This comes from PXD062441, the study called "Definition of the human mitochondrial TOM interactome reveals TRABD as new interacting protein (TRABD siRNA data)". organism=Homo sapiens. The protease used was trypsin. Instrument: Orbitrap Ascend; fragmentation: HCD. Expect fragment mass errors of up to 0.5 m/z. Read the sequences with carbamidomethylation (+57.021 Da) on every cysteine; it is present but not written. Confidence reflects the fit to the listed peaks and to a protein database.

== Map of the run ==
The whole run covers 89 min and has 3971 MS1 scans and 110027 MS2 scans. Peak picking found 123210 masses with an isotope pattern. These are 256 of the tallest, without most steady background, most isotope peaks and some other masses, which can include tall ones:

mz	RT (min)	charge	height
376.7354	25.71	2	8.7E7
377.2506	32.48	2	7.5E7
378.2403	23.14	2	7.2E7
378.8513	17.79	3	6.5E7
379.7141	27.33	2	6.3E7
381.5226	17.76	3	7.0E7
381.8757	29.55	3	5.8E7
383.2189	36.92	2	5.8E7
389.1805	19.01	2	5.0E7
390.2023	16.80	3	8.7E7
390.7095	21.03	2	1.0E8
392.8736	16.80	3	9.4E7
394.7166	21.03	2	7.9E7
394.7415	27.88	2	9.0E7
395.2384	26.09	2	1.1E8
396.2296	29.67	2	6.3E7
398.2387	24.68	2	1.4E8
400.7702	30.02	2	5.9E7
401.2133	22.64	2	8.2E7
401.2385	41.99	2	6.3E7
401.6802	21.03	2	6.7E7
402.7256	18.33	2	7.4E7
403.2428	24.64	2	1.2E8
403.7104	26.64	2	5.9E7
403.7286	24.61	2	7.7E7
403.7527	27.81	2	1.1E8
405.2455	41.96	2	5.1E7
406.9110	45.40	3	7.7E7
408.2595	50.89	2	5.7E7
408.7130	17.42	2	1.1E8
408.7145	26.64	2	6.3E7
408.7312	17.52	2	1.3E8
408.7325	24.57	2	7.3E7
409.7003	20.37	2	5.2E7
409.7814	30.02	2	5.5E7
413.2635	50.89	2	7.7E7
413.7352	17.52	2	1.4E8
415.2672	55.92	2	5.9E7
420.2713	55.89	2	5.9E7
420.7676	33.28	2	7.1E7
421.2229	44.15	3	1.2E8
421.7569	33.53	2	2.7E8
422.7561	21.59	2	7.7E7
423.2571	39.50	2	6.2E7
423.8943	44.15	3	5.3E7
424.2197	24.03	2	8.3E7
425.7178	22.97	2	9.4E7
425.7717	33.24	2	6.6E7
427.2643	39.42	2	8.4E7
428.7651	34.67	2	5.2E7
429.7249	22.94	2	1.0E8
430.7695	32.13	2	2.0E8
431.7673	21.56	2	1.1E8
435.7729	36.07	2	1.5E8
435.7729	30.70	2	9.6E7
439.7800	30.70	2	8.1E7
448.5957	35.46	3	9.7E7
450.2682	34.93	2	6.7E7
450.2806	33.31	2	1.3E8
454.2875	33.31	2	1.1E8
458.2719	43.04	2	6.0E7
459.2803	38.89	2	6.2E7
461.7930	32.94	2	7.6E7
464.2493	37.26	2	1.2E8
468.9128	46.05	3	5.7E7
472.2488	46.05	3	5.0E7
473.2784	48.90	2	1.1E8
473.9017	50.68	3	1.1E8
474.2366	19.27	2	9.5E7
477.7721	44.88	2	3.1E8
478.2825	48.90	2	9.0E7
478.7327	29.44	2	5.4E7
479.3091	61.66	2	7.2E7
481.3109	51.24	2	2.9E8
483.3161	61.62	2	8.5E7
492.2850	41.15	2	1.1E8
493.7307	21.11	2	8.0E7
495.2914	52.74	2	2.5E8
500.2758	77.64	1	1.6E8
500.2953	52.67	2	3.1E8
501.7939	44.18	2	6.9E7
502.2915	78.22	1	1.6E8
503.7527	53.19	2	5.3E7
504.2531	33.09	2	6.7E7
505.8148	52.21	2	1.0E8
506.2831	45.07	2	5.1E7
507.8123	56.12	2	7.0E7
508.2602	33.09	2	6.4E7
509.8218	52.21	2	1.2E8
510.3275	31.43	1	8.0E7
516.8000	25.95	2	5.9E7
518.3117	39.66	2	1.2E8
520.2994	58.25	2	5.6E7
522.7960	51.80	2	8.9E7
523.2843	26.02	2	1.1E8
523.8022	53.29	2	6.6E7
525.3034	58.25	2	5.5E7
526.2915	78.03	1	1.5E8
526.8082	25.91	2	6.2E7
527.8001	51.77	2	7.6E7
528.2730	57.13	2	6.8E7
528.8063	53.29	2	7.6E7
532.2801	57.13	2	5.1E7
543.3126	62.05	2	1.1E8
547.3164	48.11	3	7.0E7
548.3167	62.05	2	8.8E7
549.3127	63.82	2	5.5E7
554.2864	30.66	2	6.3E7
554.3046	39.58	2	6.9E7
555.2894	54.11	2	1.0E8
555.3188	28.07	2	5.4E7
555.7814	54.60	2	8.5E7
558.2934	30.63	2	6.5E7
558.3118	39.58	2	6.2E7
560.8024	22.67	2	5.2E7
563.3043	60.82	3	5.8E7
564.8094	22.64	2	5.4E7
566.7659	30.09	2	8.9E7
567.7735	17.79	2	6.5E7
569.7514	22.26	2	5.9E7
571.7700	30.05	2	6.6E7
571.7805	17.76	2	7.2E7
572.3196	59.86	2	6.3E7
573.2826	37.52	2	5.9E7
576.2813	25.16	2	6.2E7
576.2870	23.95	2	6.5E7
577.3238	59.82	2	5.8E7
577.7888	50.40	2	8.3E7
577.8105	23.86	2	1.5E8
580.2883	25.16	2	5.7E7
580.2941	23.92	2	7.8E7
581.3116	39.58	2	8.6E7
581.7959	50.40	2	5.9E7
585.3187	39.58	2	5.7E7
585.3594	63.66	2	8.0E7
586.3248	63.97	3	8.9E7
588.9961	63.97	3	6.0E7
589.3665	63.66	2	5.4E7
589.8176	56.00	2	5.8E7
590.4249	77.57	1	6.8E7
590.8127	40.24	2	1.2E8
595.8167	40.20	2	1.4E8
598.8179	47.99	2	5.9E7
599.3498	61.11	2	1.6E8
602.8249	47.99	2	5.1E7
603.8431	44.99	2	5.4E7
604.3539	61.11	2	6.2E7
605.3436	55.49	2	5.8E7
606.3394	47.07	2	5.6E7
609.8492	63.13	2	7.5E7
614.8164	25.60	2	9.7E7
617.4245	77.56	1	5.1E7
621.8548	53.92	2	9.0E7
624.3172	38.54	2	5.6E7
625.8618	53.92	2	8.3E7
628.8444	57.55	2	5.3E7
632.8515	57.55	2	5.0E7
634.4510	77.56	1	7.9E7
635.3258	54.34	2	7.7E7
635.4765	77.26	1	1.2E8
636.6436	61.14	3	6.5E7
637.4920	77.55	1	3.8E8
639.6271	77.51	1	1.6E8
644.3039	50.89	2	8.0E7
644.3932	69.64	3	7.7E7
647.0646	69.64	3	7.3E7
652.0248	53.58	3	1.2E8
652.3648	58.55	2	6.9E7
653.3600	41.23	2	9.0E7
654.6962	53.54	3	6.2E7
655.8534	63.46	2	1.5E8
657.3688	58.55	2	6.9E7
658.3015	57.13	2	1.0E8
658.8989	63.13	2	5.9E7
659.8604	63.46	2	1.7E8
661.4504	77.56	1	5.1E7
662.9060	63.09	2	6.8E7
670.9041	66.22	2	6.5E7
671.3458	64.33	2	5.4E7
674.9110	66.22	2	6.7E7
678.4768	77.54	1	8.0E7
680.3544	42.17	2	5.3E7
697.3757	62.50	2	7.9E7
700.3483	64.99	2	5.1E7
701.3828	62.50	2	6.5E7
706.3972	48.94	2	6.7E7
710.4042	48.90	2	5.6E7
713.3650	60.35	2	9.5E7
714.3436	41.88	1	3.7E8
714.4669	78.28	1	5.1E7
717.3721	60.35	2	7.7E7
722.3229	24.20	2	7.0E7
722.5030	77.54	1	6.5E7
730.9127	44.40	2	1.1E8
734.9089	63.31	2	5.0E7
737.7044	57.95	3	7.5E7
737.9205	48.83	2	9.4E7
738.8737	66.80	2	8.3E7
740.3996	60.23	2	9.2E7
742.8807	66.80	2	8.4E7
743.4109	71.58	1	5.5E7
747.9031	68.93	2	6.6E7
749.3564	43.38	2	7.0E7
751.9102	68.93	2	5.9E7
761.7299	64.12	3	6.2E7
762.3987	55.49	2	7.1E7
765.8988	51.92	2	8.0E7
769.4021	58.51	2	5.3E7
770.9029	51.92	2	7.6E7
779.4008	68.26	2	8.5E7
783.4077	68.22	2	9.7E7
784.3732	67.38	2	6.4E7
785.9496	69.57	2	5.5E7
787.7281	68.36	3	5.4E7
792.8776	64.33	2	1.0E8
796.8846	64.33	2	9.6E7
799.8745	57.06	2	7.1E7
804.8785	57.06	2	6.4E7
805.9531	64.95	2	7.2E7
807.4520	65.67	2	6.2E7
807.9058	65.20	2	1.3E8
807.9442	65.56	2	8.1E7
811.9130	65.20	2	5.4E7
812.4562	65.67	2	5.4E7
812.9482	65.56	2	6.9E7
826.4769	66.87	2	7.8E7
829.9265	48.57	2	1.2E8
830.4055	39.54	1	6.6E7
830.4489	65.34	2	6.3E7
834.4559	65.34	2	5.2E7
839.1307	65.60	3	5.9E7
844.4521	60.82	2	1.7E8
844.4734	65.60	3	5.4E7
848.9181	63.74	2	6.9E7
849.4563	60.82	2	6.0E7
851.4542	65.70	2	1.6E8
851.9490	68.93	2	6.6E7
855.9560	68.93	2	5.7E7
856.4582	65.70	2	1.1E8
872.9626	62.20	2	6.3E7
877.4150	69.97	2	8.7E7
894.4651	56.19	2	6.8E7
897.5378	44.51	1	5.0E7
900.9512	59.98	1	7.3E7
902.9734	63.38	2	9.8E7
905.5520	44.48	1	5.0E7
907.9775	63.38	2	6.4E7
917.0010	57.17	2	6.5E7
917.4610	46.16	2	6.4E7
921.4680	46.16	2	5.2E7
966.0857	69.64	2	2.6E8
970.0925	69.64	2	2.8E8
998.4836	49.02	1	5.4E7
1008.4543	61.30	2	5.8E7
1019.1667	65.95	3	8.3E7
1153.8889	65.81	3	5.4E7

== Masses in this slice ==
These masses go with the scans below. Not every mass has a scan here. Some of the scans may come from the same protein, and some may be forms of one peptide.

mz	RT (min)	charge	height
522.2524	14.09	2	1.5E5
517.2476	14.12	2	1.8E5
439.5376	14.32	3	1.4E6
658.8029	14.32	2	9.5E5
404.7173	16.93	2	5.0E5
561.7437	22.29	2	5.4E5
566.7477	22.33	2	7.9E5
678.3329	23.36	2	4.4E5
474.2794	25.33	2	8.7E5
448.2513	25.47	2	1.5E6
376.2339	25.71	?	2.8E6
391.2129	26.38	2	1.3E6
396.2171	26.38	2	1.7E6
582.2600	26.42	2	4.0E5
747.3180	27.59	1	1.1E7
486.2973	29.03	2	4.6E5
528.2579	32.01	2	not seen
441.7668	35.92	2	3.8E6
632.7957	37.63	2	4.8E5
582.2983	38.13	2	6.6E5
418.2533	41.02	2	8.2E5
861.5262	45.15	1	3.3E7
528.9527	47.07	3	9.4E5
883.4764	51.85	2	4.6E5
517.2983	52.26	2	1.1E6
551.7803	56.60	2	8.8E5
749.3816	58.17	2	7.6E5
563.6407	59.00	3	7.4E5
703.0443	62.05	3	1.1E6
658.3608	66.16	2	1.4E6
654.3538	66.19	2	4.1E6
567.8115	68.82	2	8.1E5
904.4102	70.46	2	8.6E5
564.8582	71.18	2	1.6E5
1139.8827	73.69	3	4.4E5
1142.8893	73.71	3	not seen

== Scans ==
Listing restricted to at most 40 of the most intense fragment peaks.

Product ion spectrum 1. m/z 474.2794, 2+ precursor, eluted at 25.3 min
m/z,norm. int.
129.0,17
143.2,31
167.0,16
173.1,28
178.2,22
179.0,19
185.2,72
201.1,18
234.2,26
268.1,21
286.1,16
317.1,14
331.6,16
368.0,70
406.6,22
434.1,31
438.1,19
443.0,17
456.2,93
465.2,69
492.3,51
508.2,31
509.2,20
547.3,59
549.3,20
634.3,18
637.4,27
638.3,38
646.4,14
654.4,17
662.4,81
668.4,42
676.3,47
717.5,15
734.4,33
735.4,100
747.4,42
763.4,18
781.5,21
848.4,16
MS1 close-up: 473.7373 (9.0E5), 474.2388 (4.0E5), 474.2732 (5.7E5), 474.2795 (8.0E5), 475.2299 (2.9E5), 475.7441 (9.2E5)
Best hit: R[Label:13C(6)15N(4)]LPDGLTR[Label:13C(6)15N(4)], secure, 99%
Source protein: DNA replication licensing factor MCM5 (MCM5, P33992)
Fragment assignments: 167.0 is y1-18; 185.2 is y1; 268.1 is y2-18; 286.1 is y2; 456.2 is y4; 465.2 is prec-18^2+; 492.3 is b4; 549.3 is b5; 662.4 is b6; 668.4 is y6; 763.4 is b7; 781.5 is y7

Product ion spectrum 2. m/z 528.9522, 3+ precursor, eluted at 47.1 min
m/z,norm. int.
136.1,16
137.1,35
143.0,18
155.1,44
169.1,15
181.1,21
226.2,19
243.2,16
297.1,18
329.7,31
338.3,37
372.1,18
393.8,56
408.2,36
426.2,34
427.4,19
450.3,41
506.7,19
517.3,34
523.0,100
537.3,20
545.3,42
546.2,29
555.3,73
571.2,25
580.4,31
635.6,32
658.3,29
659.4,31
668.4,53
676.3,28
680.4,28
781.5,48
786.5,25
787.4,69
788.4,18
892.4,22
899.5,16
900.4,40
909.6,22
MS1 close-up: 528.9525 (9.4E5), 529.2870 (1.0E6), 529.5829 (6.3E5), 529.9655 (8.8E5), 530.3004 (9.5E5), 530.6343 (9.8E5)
Best hit: QPAEHLQLLEEAAK[Label:13C(6)15N(2)], secure, 99%
Source protein: DNA replication licensing factor MCM5 (MCM5, P33992)
Fragment assignments: 137.1 is y1-18; 155.1 is y1; 226.2 is y2; 297.1 is y3 or b3; 393.8 is b7-18^2+; 408.2 is b4-18; 426.2 is y4 or b4; 450.3 is b8-18^2+; 523.0 is prec-18^3+; 537.3 is y5-18; 545.3 is b5-18; 555.3 is y5; 571.2 is b10-18^2+ or y10-18^2+; 580.4 is b10^2+ or y10^2+; 658.3 is b6-18; 668.4 is y6; 676.3 is b6; 680.4 is y12^2+ or b12^2+; 781.5 is y7; 786.5 is b7-18; 899.5 is b8-18; 909.6 is y8

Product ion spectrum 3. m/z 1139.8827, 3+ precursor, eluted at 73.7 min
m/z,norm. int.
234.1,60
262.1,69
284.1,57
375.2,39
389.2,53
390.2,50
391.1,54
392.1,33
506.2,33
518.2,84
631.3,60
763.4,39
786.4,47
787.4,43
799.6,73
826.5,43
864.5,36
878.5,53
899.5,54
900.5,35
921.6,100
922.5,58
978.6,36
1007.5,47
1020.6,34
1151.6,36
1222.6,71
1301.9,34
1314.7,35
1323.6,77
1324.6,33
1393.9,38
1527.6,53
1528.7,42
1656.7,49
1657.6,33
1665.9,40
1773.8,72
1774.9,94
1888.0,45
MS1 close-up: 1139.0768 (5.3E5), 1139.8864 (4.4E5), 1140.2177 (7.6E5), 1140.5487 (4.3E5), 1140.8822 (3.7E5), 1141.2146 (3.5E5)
Best hit: LFQ[Deamidated]VSTLDAALSGTLSGVEGFTSQEDQEMLSR, uncertain, 45%; else LFQVSTLDAALSGTLSGVEGFTSQEDQEMLSR via the M+1 peak, outside chance, 25%
Source protein: DNA replication licensing factor MCM5 (MCM5, P33992), if the peptide is right
Fragment assignments, taking the likeliest candidate: 262.1 is y2; 375.2 is y3; 506.2 is y4; 763.4 is y6; 878.5 is y7; 1007.5 is y8; 1222.6 is y10; 1314.7 is y25^2+; 1323.6 is y11; 1324.6 is y11 13C; 1527.6 is y13; 1528.7 is y13 13C; 1656.7 is y14; 1657.6 is y14 13C

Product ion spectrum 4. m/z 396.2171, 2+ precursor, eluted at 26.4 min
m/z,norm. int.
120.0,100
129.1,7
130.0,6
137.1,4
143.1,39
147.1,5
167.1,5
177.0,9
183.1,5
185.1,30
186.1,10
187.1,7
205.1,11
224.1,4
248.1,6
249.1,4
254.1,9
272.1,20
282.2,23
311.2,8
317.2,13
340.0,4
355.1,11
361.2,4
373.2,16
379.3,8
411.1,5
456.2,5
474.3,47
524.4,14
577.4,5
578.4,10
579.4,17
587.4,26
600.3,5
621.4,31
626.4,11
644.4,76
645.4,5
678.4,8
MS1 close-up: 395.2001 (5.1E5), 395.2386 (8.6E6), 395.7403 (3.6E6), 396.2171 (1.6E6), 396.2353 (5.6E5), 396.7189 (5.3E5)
Best hit: FGLTTSR[Label:13C(6)15N(4)], secure, 99%
Source protein: DNA replication licensing factor MCM5 (MCM5, P33992)
Fragment assignments: 167.1 is y1-18; 177.0 is a2; 185.1 is y1; 205.1 is b2; 254.1 is y2-18; 272.1 is y2; 355.1 is y3-18; 373.2 is y3; 456.2 is y4-18; 474.3 is y4; 587.4 is y5; 626.4 is y6-18; 644.4 is y6; 645.4 is y6 13C

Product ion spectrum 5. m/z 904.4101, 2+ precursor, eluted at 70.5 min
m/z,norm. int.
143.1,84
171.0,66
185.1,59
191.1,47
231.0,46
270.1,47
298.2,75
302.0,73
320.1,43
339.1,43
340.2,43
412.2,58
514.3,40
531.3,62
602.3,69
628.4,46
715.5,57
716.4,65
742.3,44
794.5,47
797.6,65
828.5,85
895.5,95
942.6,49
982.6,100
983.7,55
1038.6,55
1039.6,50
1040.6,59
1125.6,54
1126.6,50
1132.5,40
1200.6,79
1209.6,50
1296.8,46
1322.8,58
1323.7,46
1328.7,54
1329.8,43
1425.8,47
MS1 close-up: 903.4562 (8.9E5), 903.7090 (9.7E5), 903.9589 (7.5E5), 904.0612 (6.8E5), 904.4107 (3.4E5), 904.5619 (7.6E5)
Best hit: QMGYQCFVSFFDLR[Label:13C(6)15N(4)], probable, 90%
Source protein: Eukaryotic translation initiation factor 3 subunit I (EIF3I, Q13347)
Fragment assignments: 185.1 is y1; 298.2 is y2; 794.5 is y6; 895.5 is prec-18^2+; 1040.6 is y8; 1200.6 is y9; 1328.7 is y10; 1329.8 is y10 13C

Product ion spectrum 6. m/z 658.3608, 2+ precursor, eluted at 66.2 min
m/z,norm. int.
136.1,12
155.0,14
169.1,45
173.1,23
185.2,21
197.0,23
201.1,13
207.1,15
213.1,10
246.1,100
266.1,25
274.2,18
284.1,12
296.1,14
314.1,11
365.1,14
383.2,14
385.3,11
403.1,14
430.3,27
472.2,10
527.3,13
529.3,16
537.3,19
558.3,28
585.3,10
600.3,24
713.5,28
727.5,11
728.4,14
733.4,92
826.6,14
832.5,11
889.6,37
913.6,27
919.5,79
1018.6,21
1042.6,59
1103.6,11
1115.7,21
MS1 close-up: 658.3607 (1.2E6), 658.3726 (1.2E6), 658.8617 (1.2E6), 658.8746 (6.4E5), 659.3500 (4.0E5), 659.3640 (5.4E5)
Best hit: CIESLIAVFQK[Label:13C(6)15N(2)], secure, 99%
Source protein: Protein S100-A11 (S100A11, P31949)
Fragment assignments: 155.0 is y1; 246.1 is a2; 266.1 is y2-17; 274.2 is b2; 385.3 is b3-18; 403.1 is b3; 430.3 is y3; 472.2 is b4-18; 529.3 is y4; 585.3 is b5-18; 600.3 is y5; 713.5 is y6; 826.6 is y7; 913.6 is y8; 1042.6 is y9

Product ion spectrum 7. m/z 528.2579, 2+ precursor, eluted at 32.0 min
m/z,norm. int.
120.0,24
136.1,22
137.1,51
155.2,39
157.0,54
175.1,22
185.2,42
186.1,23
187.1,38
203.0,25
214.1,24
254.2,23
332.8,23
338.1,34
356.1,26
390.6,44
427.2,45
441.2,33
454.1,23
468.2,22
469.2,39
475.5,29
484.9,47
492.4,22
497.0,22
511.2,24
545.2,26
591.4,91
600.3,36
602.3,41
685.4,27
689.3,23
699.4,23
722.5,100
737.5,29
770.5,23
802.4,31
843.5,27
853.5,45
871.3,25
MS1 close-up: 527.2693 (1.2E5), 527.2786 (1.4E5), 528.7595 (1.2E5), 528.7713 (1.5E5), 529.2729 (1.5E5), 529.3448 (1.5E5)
Best hit: SDMMSHLVK[Label:13C(6)15N(2)], secure, 98%
Source protein: DNA replication licensing factor MCM5 (MCM5, P33992)
Fragment assignments: 137.1 is y1-18; 155.2 is y1; 175.1 is a2; 185.2 is b2-18; 203.0 is b2; 254.2 is y2; 427.2 is y7^2+; 484.9 is y8^2+; 591.4 is y5; 689.3 is b6; 722.5 is y6; 802.4 is b7; 853.5 is y7

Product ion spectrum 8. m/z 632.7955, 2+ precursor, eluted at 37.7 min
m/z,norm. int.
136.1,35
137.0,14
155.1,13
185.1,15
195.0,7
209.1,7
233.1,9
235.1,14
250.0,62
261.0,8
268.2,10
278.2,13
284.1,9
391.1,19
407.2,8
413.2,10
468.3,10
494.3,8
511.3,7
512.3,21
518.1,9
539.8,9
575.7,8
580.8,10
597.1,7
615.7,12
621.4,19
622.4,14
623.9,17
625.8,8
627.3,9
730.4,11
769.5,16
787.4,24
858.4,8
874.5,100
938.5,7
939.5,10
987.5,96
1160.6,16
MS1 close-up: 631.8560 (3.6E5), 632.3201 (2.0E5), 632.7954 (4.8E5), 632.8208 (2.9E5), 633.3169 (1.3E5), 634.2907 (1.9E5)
Best hit: NYLSCDVEVR[Label:13C(6)15N(4)], secure, 99%
Source protein: Glycerol-3-phosphate dehydrogenase, mitochondrial (GPD2, P43304)
Fragment assignments: 136.1 is immonium Y; 185.1 is y1; 250.0 is a2; 261.0 is b2-17; 278.2 is b2; 284.1 is y2; 391.1 is b3; 413.2 is y3; 494.3 is y4-18 or y8^2+; 512.3 is y4; 575.7 is y9^2+; 623.9 is prec-18^2+; 627.3 is y5; 787.4 is y6; 874.5 is y7; 987.5 is y8

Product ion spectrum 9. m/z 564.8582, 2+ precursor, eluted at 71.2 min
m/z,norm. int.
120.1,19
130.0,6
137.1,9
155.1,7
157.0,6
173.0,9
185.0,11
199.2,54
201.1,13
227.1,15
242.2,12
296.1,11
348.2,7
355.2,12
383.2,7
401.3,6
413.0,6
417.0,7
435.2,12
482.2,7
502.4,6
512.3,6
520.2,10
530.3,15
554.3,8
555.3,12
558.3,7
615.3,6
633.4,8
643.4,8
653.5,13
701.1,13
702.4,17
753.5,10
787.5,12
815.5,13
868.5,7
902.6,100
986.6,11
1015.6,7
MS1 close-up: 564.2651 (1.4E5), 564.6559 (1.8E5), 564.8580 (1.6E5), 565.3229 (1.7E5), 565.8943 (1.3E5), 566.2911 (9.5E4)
Best hit: IISLFSLLSK[Label:13C(6)15N(2)], secure, 99%
Source protein: Dymeclin (DYM, Q7RTS9)
Fragment assignments: 120.1 is immonium F; 137.1 is y1-18; 155.1 is y1; 199.2 is a2; 227.1 is b2; 242.2 is y2; 296.1 is b3-18; 355.2 is y3; 555.3 is y5; 633.4 is a6; 643.4 is b6-18; 702.4 is y6; 815.5 is y7; 902.6 is y8; 1015.6 is y9

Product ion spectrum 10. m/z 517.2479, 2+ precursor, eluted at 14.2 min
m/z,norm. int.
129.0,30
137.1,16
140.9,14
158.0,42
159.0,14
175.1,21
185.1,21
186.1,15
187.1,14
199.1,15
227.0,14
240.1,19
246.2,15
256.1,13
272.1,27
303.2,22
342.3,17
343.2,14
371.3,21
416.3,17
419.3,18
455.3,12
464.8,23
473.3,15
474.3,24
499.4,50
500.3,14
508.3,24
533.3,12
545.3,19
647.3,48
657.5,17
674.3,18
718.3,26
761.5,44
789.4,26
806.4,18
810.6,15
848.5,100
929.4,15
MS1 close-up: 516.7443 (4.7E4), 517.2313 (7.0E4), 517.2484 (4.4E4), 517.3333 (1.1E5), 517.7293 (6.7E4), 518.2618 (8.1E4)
Best hit: NASSEEIQR, secure, 99%
Source protein: Nuclear RNA export factor 1 (NXF1, Q9UBU9)
Fragment assignments: 158.0 is a2; 175.1 is y1; 186.1 is b2; 256.1 is b3-17; 303.2 is y2; 416.3 is y3; 508.3 is prec-18^2+; 545.3 is y4; 674.3 is y5; 761.5 is y6; 848.5 is y7

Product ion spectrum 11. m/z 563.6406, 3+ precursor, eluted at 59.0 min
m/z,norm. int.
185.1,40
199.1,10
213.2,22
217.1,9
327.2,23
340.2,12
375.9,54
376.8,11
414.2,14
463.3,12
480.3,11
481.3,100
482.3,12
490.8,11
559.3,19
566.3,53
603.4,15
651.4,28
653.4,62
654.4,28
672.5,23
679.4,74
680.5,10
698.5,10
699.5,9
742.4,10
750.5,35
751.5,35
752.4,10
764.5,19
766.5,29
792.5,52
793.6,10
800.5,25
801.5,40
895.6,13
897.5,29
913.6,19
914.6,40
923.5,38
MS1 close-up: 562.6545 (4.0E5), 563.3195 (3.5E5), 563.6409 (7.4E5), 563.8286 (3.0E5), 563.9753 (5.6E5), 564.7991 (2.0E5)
Best hit: R[Label:13C(6)15N(4)]GDINLLMLGDPGTAK[Label:13C(6)15N(2)], probable, 90%
Source protein: DNA replication licensing factor MCM5 (MCM5, P33992)
Fragment assignments: 327.2 is y3; 340.2 is b6^2+; 463.3 is y5-18; 481.3 is y5; 482.3 is y5 13C; 566.3 is b5; 651.4 is a6; 653.4 is y7; 654.4 is y7 13C; 679.4 is b6; 680.5 is b6 13C; 764.5 is a7; 766.5 is y8; 792.5 is b7; 793.6 is b7 13C; 897.5 is y9; 923.5 is b8

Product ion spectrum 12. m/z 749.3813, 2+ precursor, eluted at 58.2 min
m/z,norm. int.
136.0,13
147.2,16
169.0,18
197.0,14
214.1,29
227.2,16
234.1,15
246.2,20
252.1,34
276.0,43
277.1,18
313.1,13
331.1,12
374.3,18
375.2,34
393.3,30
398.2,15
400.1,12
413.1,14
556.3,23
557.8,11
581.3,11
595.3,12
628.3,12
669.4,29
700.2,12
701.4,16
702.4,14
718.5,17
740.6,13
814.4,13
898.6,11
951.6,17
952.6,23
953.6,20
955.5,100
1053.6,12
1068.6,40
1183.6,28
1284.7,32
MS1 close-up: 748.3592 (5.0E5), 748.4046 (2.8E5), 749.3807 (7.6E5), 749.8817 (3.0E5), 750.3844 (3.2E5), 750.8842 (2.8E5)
Best hit: VNTDLGNDLYFVK, secure, 99%
Source protein: RNA polymerase-associated protein LEO1 (LEO1, Q8WVC0)
Fragment assignments: 136.0 is immonium Y; 147.2 is y1; 197.0 is b2-17; 214.1 is b2; 246.2 is y2; 375.2 is y3-18; 393.3 is y3; 413.1 is b4-17; 556.3 is y4; 669.4 is y5; 740.6 is prec-18^2+; 898.6 is y7; 955.5 is y8; 1068.6 is y9; 1183.6 is y10; 1284.7 is y11

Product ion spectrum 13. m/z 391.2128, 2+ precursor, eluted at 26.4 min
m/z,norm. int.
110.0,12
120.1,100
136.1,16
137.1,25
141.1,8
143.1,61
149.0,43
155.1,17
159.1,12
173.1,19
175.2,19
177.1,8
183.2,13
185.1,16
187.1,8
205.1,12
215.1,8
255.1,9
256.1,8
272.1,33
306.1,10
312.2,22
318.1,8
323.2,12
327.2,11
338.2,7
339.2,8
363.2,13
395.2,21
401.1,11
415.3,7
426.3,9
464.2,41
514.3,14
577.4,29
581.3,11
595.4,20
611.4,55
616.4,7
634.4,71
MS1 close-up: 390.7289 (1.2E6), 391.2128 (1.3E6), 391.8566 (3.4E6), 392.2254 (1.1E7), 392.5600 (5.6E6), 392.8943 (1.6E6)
Compared with scan 4, the neutral mass is about 10.01 Da lighter. The peaks in common include scan 4's b2. Moved by the same mass: that scan's y1 to 175.2, y3 to 363.2, y4 to 464.2, y5 to 577.4, y6 to 634.4.
Best hit: FGLTTSR, secure, 98%
Source protein: DNA replication licensing factor MCM5 (MCM5, P33992)
Fragment assignments: 175.2 is y1; 177.1 is a2; 187.1 is b2-18; 205.1 is b2; 318.1 is b3; 363.2 is y3; 401.1 is b4-18; 464.2 is y4; 577.4 is y5; 616.4 is y6-18; 634.4 is y6

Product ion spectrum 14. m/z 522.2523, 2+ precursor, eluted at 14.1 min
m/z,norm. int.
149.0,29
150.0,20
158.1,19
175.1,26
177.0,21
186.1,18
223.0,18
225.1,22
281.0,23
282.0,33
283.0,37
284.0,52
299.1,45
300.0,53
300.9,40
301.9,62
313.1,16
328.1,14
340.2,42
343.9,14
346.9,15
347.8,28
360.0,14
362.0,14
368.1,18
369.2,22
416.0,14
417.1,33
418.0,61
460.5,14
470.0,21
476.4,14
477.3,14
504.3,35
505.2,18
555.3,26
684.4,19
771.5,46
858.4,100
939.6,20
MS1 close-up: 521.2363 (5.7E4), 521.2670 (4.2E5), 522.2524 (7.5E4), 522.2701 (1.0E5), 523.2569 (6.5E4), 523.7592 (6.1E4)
Against scan 10, this peptide measures about 10.01 Da heavier. Shared peaks include scan 10's b2. Moved by the same mass: scan 10's y2 to 313.1, y4 to 555.3, y5 to 684.4, y6 to 771.5, y7 to 858.4.
Best hit: NASSEEIQR[Label:13C(6)15N(4)], secure, 99%
Source protein: Nuclear RNA export factor 1 (NXF1, Q9UBU9)
Fragment assignments: 158.1 is a2; 186.1 is b2; 313.1 is y2; 360.0 is b4; 555.3 is y4; 684.4 is y5; 771.5 is y6; 858.4 is y7

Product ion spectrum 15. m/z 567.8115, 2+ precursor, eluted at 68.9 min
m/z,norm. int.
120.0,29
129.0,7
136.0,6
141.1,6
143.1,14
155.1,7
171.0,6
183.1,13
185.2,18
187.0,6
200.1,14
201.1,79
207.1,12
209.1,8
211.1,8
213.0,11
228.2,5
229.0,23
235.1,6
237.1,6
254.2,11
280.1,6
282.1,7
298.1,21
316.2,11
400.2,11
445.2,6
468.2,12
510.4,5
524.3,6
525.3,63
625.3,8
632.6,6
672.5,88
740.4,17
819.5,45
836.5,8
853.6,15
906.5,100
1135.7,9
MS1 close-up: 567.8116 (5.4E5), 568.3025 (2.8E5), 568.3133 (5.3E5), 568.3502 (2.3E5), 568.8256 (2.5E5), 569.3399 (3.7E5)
Best hit: DLSFFGGLLR[Label:13C(6)15N(4)], secure, 99%
Source protein: Prolyl 3-hydroxylase 1 (P3H1, Q32P28)
Fragment assignments: 120.0 is immonium F; 185.2 is y1; 201.1 is a2; 211.1 is b2-18; 229.0 is b2; 280.1 is y2-18; 298.1 is b3-18 or y2; 316.2 is b3; 445.2 is b4-18; 468.2 is y4; 510.4 is y9^2+; 525.3 is y5; 672.5 is y6; 819.5 is y7; 906.5 is y8

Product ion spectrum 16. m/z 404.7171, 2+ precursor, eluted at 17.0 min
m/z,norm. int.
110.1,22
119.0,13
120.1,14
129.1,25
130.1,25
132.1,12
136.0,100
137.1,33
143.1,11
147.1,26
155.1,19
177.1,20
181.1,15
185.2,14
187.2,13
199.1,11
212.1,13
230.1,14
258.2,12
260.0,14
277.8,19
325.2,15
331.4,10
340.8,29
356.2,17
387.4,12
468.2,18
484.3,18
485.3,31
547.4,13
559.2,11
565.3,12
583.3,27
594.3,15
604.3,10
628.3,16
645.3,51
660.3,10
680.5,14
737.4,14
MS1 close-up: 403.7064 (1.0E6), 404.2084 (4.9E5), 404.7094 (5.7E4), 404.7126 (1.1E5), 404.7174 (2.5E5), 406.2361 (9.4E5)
Best hit: AGPEELGK[Label:13C(6)15N(2)], secure, 99%
Source protein: DNA repair protein XRCC1 (XRCC1, P18887)
Fragment assignments: 129.1 is b2; 155.1 is y1; 212.1 is y2; 325.2 is y3; 340.8 is y6^2+; 484.3 is b5; 565.3 is y5-18; 583.3 is y5; 680.5 is y6; 737.4 is y7

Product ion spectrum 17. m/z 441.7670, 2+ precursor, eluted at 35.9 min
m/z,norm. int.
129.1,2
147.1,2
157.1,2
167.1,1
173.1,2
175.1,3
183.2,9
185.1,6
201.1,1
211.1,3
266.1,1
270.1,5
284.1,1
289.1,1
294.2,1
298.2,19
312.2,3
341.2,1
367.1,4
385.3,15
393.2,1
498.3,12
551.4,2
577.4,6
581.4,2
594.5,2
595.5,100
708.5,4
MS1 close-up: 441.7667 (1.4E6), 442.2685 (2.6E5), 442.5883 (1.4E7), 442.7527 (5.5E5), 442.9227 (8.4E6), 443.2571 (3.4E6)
Best hit: SSIPITVR[Label:13C(6)15N(4)], secure, 99%
Source protein: DNA replication licensing factor MCM5 (MCM5, P33992)
Fragment assignments: 147.1 is a2; 157.1 is b2-18; 175.1 is b2; 185.1 is y1; 270.1 is b3-18; 298.2 is y5^2+; 385.3 is y3 or b4; 498.3 is y4 or b5; 577.4 is y5-18; 581.4 is b6-18; 595.5 is y5; 708.5 is y6

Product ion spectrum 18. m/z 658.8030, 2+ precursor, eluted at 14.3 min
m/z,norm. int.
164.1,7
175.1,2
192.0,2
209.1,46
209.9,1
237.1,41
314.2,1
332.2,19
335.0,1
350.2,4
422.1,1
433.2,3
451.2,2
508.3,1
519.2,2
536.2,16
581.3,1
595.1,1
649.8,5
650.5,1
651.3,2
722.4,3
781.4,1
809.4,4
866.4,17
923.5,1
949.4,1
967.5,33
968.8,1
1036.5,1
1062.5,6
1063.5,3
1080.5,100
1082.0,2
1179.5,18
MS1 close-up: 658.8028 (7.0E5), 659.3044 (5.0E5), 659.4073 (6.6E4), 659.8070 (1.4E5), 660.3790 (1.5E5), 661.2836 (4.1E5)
Best hit: HVLTGSADNSCR, secure, 99%
Source protein: Eukaryotic translation initiation factor 3 subunit I (EIF3I, Q13347)
Fragment assignments: 209.1 is a2; 237.1 is b2; 332.2 is b3-18; 350.2 is b3; 433.2 is b4-18; 451.2 is b4; 536.2 is y4; 649.8 is prec-18^2+; 651.3 is y5; 722.4 is y6; 781.4 is b8; 809.4 is y7; 866.4 is y8; 967.5 is y9; 1062.5 is y10-18; 1080.5 is y10; 1179.5 is y11

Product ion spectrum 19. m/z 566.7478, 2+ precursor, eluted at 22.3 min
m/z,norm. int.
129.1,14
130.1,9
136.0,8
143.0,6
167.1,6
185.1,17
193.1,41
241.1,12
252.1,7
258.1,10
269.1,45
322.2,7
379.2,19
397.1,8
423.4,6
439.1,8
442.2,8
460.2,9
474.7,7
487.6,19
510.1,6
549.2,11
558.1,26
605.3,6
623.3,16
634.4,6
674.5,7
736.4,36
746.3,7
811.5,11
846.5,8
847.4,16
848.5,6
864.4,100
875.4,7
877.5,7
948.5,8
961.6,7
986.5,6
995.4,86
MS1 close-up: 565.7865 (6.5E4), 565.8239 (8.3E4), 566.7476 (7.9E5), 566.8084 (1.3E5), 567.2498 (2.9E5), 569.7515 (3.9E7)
Best hit: HMQLYCDR[Label:13C(6)15N(4)], secure, 99%
Source protein: DNA replication licensing factor MCM5 (MCM5, P33992)
Fragment assignments: 136.0 is immonium Y; 167.1 is y1-18; 185.1 is y1; 241.1 is a2; 252.1 is b2-17; 269.1 is b2; 379.2 is b3-18; 397.1 is b3; 442.2 is y3-18; 460.2 is y3; 474.7 is b7^2+; 510.1 is b4; 558.1 is prec-18^2+; 605.3 is y4-18; 623.3 is y4; 736.4 is y5; 847.4 is y6-17; 848.5 is y6-17 13C; 864.4 is y6; 948.5 is b7; 995.4 is y7

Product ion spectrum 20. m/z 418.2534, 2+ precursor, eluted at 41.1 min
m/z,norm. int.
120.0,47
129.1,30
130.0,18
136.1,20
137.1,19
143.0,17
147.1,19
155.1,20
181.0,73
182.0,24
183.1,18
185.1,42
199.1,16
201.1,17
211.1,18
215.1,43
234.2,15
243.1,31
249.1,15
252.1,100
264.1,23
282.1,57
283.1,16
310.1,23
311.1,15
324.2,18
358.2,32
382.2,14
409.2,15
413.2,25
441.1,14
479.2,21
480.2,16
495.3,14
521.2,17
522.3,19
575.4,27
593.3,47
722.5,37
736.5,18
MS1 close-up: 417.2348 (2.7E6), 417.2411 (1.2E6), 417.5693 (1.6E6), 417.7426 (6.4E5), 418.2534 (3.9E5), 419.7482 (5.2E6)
Best hit: IEVEIPK[Label:13C(6)15N(2)], secure, 98%
Source protein: RNA polymerase-associated protein LEO1 (LEO1, Q8WVC0)
Fragment assignments: 155.1 is y1; 215.1 is a2; 234.2 is y2-18; 243.1 is b2; 252.1 is y2; 324.2 is b3-18; 409.2 is prec-18^2+; 575.4 is y5-18; 593.3 is y5; 722.5 is y6

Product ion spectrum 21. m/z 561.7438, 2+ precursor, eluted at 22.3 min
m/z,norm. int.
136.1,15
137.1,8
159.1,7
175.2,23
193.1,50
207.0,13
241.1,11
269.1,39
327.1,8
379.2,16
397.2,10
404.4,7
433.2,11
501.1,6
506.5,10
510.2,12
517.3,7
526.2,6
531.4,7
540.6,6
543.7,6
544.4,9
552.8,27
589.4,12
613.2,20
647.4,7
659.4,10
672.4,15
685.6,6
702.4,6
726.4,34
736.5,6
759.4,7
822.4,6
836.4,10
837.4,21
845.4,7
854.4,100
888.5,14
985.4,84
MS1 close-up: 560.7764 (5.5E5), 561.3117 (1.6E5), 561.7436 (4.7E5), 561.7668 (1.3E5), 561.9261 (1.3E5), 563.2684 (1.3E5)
Compared with scan 19, this peptide measures about 10.01 Da lighter. The peaks in common include scan 19's b2, b3 and b4. Shifted by that mass: scan 19's y1 to 175.2, y4 to 613.2, y5 to 726.4, y6 to 854.4, y7 to 985.4.
Best hit: HMQLYCDR, secure, 99%
Source protein: DNA replication licensing factor MCM5 (MCM5, P33992)
Fragment assignments: 136.1 is immonium Y; 175.2 is y1; 241.1 is a2; 269.1 is b2; 379.2 is b3-18; 397.2 is b3; 433.2 is y3-17; 510.2 is b4; 552.8 is prec-18^2+; 613.2 is y4; 726.4 is y5; 836.4 is y6-18; 837.4 is y6-17; 854.4 is y6; 985.4 is y7

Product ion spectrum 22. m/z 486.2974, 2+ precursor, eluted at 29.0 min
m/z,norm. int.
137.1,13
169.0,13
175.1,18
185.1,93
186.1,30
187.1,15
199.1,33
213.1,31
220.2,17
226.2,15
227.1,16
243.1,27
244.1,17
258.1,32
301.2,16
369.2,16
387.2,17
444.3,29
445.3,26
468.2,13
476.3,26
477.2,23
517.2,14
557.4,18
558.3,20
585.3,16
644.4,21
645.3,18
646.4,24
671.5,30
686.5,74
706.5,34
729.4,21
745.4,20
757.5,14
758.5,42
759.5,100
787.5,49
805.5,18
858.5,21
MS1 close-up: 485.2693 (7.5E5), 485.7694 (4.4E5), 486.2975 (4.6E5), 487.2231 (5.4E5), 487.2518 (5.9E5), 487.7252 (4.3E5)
Best hit: R[Label:13C(6)15N(4)]VPIPVDR[Label:13C(6)15N(4)], secure, 99%
Source protein: Glycerol-3-phosphate dehydrogenase, mitochondrial (GPD2, P43304)
Fragment assignments: 185.1 is y1; 476.3 is b4; 644.4 is a6; 706.5 is y6; 787.5 is b7; 805.5 is y7

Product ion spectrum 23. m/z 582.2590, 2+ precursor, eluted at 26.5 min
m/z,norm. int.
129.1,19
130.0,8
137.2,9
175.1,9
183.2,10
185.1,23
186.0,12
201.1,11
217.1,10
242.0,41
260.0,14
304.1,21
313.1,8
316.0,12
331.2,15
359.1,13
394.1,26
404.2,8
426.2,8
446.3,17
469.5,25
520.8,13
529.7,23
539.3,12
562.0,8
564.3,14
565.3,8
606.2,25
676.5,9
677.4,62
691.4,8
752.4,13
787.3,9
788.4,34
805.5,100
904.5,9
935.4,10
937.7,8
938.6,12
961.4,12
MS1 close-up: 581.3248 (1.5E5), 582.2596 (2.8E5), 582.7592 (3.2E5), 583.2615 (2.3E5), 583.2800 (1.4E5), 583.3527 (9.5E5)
Best hit: DSGVQACFNR[Label:13C(6)15N(4)], secure, 99%
Source protein: Guanine nucleotide-binding protein G(i) subunit alpha-1 (GNAI1, P63096)
Fragment assignments: 175.1 is a2; 185.1 is y1; 242.0 is b3-18; 260.0 is b3; 331.2 is a4; 359.1 is b4; 446.3 is y3; 606.2 is y4; 677.4 is y5; 787.3 is y6-18; 788.4 is y6-17; 805.5 is y6; 904.5 is y7; 961.4 is y8 or b9-18

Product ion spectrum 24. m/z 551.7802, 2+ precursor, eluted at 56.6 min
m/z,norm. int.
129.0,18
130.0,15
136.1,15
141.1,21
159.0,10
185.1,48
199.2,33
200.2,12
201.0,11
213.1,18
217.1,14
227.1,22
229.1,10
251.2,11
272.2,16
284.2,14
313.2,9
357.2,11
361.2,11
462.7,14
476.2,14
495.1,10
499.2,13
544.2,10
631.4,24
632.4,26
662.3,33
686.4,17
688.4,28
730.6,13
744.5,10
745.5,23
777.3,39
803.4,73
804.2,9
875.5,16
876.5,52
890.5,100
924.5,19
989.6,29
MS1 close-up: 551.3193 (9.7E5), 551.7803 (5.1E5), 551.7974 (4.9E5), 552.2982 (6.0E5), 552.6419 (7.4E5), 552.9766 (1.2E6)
Best hit: LWDFIENR[Label:13C(6)15N(4)], secure, 99%
Source protein: E3 ubiquitin-protein ligase makorin-2 (MKRN2, Q9H000)
Fragment assignments: 159.0 is immonium W; 185.1 is y1; 272.2 is a2; 544.2 is b4-18; 688.4 is y5; 803.4 is y6; 804.2 is y6 13C; 989.6 is y7

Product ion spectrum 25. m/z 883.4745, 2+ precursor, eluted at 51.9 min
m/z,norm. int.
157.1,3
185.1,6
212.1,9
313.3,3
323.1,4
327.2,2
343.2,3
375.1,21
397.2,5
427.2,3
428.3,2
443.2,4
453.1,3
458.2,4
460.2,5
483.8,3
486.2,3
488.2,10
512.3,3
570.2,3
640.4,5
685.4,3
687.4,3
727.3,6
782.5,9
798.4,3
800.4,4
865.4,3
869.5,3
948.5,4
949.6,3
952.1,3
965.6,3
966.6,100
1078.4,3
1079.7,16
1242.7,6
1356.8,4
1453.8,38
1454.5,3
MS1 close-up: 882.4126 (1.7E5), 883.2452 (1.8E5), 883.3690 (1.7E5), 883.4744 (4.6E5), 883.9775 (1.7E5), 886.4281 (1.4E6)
Best hit: IAQPNYIPTQQDVLR[Label:13C(6)15N(4)], secure, 99%
Source protein: Guanine nucleotide-binding protein G(i) subunit alpha-1 (GNAI1, P63096)
Fragment assignments: 157.1 is a2; 313.3 is b3; 397.2 is y3; 483.8 is y8^2+; 512.3 is y4; 640.4 is y5; 687.4 is b6; 782.5 is b7-18 or y13-18^2+; 800.4 is b7; 948.5 is y8-18; 966.6 is y8; 1079.7 is y9; 1242.7 is y10; 1356.8 is y11; 1453.8 is y12

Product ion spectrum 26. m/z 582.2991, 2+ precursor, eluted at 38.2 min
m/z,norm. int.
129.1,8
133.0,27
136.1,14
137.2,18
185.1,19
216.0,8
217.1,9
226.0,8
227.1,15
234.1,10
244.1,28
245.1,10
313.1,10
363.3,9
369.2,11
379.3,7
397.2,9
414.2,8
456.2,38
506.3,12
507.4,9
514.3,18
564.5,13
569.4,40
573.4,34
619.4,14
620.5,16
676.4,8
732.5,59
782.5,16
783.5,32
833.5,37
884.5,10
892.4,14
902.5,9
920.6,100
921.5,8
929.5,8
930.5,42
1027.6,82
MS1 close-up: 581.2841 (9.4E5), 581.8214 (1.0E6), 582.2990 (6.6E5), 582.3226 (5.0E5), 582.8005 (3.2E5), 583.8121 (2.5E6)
Best hit: DQSTYISAIR[Label:13C(6)15N(4)], secure, 99%
Source protein: Nuclear RNA export factor 1 (NXF1, Q9UBU9)
Fragment assignments: 136.1 is immonium Y; 185.1 is y1; 216.0 is a2; 226.0 is b2-18; 227.1 is b2-17; 244.1 is b2; 313.1 is b3-18; 369.2 is y3; 414.2 is b4-18; 456.2 is y4; 569.4 is y5; 573.4 is prec-18^2+; 732.5 is y6; 833.5 is y7; 902.5 is y8-18; 920.6 is y8; 921.5 is y8 13C

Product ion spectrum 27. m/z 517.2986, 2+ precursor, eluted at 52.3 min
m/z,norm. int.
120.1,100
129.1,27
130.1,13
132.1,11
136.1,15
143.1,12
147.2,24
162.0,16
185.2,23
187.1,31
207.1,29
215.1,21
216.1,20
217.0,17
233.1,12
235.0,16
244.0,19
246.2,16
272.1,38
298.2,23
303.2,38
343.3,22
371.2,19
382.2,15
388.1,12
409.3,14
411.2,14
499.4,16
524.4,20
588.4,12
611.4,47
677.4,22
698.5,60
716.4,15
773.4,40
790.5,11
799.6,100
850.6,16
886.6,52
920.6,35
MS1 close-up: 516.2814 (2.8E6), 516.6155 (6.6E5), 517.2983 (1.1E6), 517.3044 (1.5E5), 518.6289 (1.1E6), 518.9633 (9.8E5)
Best hit: FSTSSLLLR[Label:13C(6)15N(4)], secure, 99%
Source protein: General transcription factor 3C polypeptide 5 (GTF3C5, Q9Y5Q8)
Fragment assignments: 185.2 is y1; 207.1 is a2; 235.0 is b2; 298.2 is y2; 411.2 is y3; 524.4 is y4; 611.4 is y5; 698.5 is y6; 799.6 is y7; 886.6 is y8

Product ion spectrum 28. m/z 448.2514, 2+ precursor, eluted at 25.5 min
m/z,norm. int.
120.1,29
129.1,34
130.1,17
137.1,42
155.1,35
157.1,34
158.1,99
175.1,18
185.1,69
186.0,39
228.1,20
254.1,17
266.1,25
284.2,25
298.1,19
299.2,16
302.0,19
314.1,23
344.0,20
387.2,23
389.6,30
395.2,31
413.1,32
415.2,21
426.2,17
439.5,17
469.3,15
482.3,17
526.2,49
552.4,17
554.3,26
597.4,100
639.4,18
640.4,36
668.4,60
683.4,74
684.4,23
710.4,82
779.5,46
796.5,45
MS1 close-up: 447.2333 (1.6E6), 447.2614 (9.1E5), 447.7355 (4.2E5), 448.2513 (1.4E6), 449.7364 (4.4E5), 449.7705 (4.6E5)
Best hit: VQADDLVK[Label:13C(6)15N(2)], secure, 99%
Source protein: Prolyl 3-hydroxylase 1 (P3H1, Q32P28)
Fragment assignments: 137.1 is y1-18; 155.1 is y1; 228.1 is b2; 254.1 is y2; 439.5 is prec-18^2+; 482.3 is y4; 597.4 is y5; 668.4 is y6; 796.5 is y7

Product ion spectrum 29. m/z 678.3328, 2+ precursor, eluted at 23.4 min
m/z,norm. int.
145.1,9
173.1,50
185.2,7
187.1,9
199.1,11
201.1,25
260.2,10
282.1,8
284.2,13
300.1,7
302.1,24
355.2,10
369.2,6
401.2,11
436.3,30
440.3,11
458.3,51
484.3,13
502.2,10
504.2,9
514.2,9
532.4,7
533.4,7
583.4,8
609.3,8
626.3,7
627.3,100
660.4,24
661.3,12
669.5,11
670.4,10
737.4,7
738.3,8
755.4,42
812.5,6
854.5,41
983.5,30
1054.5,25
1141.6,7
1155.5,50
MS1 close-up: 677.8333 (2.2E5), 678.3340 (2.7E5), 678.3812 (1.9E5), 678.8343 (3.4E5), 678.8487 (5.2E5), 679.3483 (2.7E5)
Best hit: TVTAEVQPQCGR[Label:13C(6)15N(4)], secure, 99%
Source protein: Prolyl 3-hydroxylase 1 (P3H1, Q32P28)
Fragment assignments: 173.1 is a2; 185.2 is y1; 201.1 is b2; 284.2 is b3-18; 302.1 is b3; 355.2 is b4-18; 484.3 is b5-18; 502.2 is b5; 583.4 is b6-18; 609.3 is y5-18; 627.3 is y5; 669.5 is prec-18^2+; 737.4 is y6-18; 738.3 is y6-17; 755.4 is y6; 854.5 is y7; 983.5 is y8; 1054.5 is y9; 1155.5 is y10

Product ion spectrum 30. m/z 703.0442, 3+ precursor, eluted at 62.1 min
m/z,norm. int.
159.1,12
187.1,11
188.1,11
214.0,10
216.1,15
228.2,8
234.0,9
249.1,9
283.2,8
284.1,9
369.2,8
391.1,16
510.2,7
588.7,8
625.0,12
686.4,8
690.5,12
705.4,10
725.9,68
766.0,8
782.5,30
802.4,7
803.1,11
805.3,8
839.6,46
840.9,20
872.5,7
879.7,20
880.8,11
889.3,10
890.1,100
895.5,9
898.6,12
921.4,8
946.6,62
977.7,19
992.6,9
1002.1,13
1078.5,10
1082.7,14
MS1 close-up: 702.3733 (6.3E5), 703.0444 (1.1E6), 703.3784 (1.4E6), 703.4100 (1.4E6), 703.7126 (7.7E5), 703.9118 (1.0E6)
Best hit: NTLTNIAMR[Label:13C(6)15N(4)]PGLEGYALPR[Label:13C(6)15N(4)], secure, 99%
Source protein: DNA replication licensing factor MCM5 (MCM5, P33992)
Fragment assignments: 188.1 is a2; 216.1 is b2; 625.0 is y11^2+; 686.4 is y6; 690.5 is y12^2+; 725.9 is y13^2+; 782.5 is y14^2+; 839.6 is y15^2+; 890.1 is y16^2+; 946.6 is y17^2+; 1082.7 is y10

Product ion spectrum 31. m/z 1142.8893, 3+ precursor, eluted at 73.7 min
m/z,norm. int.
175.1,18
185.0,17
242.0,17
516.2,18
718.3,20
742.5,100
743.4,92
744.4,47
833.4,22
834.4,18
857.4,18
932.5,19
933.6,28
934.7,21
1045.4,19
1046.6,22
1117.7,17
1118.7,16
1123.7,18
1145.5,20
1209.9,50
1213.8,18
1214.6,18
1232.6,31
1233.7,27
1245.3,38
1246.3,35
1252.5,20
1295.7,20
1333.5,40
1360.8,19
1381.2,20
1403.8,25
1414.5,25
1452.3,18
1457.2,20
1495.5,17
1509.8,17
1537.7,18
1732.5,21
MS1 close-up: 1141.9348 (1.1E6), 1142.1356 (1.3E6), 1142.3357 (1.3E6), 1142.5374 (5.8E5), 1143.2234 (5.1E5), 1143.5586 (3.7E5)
Best hit: LFQVSTLDAALSGTLSGVEGFTSQEDQEMLSR[Label:13C(6)15N(4)], probable, 90%
Source protein: DNA replication licensing factor MCM5 (MCM5, P33992)
Fragment assignments: 185.0 is y1; 516.2 is y4; 1046.6 is b10; 1145.5 is y9; 1232.6 is y10; 1233.7 is y10 13C; 1333.5 is y11; 1537.7 is y13

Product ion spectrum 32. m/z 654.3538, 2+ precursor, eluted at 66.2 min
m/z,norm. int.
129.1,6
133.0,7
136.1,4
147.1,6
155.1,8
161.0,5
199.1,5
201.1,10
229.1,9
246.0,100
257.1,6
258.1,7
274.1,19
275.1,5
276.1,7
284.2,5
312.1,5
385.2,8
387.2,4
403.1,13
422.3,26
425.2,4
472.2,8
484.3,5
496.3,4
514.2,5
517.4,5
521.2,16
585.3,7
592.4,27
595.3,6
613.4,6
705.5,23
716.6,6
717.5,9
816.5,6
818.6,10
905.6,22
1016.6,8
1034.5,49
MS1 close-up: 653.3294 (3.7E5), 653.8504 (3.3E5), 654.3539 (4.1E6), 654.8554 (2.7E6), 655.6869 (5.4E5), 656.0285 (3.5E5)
Compared with scan 6, this peptide measures about 8.01 Da lighter. Recurring here: scan 6's b2 and b3. Moved by the same mass: that scan's y1 to 147.1, y3 to 422.3, y4 to 521.2, y5 to 592.4, y6 to 705.5.
Best hit: CIESLIAVFQK, secure, 99%
Source protein: Protein S100-A11 (S100A11, P31949)
Fragment assignments: 129.1 is y1-18; 133.0 is a1; 147.1 is y1; 246.0 is a2; 258.1 is y2-17; 274.1 is b2; 385.2 is b3-18; 403.1 is b3; 422.3 is y3; 472.2 is b4-18; 521.2 is y4; 585.3 is b5-18; 592.4 is y5; 705.5 is y6; 716.6 is b6; 818.6 is y7; 905.6 is y8; 1034.5 is y9

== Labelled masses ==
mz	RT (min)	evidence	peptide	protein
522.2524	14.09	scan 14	NASSEEIQR[Label:13C(6)15N(4)]	NXF1
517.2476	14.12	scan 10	NASSEEIQR	NXF1
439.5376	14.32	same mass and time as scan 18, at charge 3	HVLTGSADNSCR	EIF3I
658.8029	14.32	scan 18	HVLTGSADNSCR	EIF3I
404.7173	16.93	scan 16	AGPEELGK[Label:13C(6)15N(2)]	XRCC1
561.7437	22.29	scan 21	HMQLYCDR	MCM5
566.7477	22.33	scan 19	HMQLYCDR[Label:13C(6)15N(4)]	MCM5
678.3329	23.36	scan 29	TVTAEVQPQCGR[Label:13C(6)15N(4)]	P3H1
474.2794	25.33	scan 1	R[Label:13C(6)15N(4)]LPDGLTR[Label:13C(6)15N(4)]	MCM5
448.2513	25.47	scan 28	VQADDLVK[Label:13C(6)15N(2)]	P3H1
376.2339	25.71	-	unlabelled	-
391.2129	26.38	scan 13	FGLTTSR	MCM5
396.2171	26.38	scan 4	FGLTTSR[Label:13C(6)15N(4)]	MCM5
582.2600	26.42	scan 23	DSGVQACFNR[Label:13C(6)15N(4)]	GNAI1
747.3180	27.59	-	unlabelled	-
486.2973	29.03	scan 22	R[Label:13C(6)15N(4)]VPIPVDR[Label:13C(6)15N(4)]	GPD2
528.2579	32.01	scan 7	SDMMSHLVK[Label:13C(6)15N(2)]	MCM5
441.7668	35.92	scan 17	SSIPITVR[Label:13C(6)15N(4)]	MCM5
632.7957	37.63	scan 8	NYLSCDVEVR[Label:13C(6)15N(4)]	GPD2
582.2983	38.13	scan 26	DQSTYISAIR[Label:13C(6)15N(4)]	NXF1
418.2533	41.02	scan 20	IEVEIPK[Label:13C(6)15N(2)]	LEO1
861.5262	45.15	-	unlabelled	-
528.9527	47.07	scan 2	QPAEHLQLLEEAAK[Label:13C(6)15N(2)]	MCM5
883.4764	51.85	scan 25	IAQPNYIPTQQDVLR[Label:13C(6)15N(4)]	GNAI1
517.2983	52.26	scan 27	FSTSSLLLR[Label:13C(6)15N(4)]	GTF3C5
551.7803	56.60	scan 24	LWDFIENR[Label:13C(6)15N(4)]	MKRN2
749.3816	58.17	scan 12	VNTDLGNDLYFVK	LEO1
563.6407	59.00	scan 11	R[Label:13C(6)15N(4)]GDINLLMLGDPGTAK[Label:13C(6)15N(2)]	MCM5
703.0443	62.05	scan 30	NTLTNIAMR[Label:13C(6)15N(4)]PGLEGYALPR[Label:13C(6)15N(4)]	MCM5
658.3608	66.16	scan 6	CIESLIAVFQK[Label:13C(6)15N(2)]	S100A11
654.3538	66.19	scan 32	CIESLIAVFQK	S100A11
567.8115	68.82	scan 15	DLSFFGGLLR[Label:13C(6)15N(4)]	P3H1
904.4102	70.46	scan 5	QMGYQCFVSFFDLR[Label:13C(6)15N(4)]	EIF3I
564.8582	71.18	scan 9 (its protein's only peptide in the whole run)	IISLFSLLSK[Label:13C(6)15N(2)]	DYM (rests on one peptide)
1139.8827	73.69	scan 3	LFQ[Deamidated]VSTLDAALSGTLSGVEGFTSQEDQEMLSR (only a guess)	MCM5, if the peptide is right
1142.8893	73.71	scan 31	LFQVSTLDAALSGTLSGVEGFTSQEDQEMLSR[Label:13C(6)15N(4)]	MCM5

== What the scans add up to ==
- Scans 1, 2, 4, 7, 11, 13, 17, 19, 21, 30 and 31: 9 peptides of DNA replication licensing factor MCM5 (MCM5, P33992). These scans cover residues 91-104, 142-150, 177-195, 244-251, 274-280, 364-387, 604-611 and 643-674 of its 734 residues. Scan 3 may belong here too.
- Scans 5 and 18: 2 peptides of Eukaryotic translation initiation factor 3 subunit I (EIF3I, Q13347). These scans cover residues 66-77 and 115-128 of its 325 residues.
- Scans 8 and 22: 2 peptides of Glycerol-3-phosphate dehydrogenase, mitochondrial (GPD2, P43304). These scans cover residues 381-390 and 715-722 of its 727 residues.
- Scans 10, 14 and 26: 2 peptides of Nuclear RNA export factor 1 (NXF1, Q9UBU9). These scans cover residues 333-342 and 538-546 of its 619 residues.
- Scans 12 and 20: 2 peptides of RNA polymerase-associated protein LEO1 (LEO1, Q8WVC0). These scans cover residues 358-377 of its 666 residues.
- Scans 15, 28 and 29: 3 peptides of Prolyl 3-hydroxylase 1 (P3H1, Q32P28). These scans cover residues 106-115, 636-647 and 688-695 of its 736 residues.
- Scans 23 and 25: 2 peptides of Guanine nucleotide-binding protein G(i) subunit alpha-1 (GNAI1, P63096). These scans cover residues 133-142 and 162-176 of its 354 residues.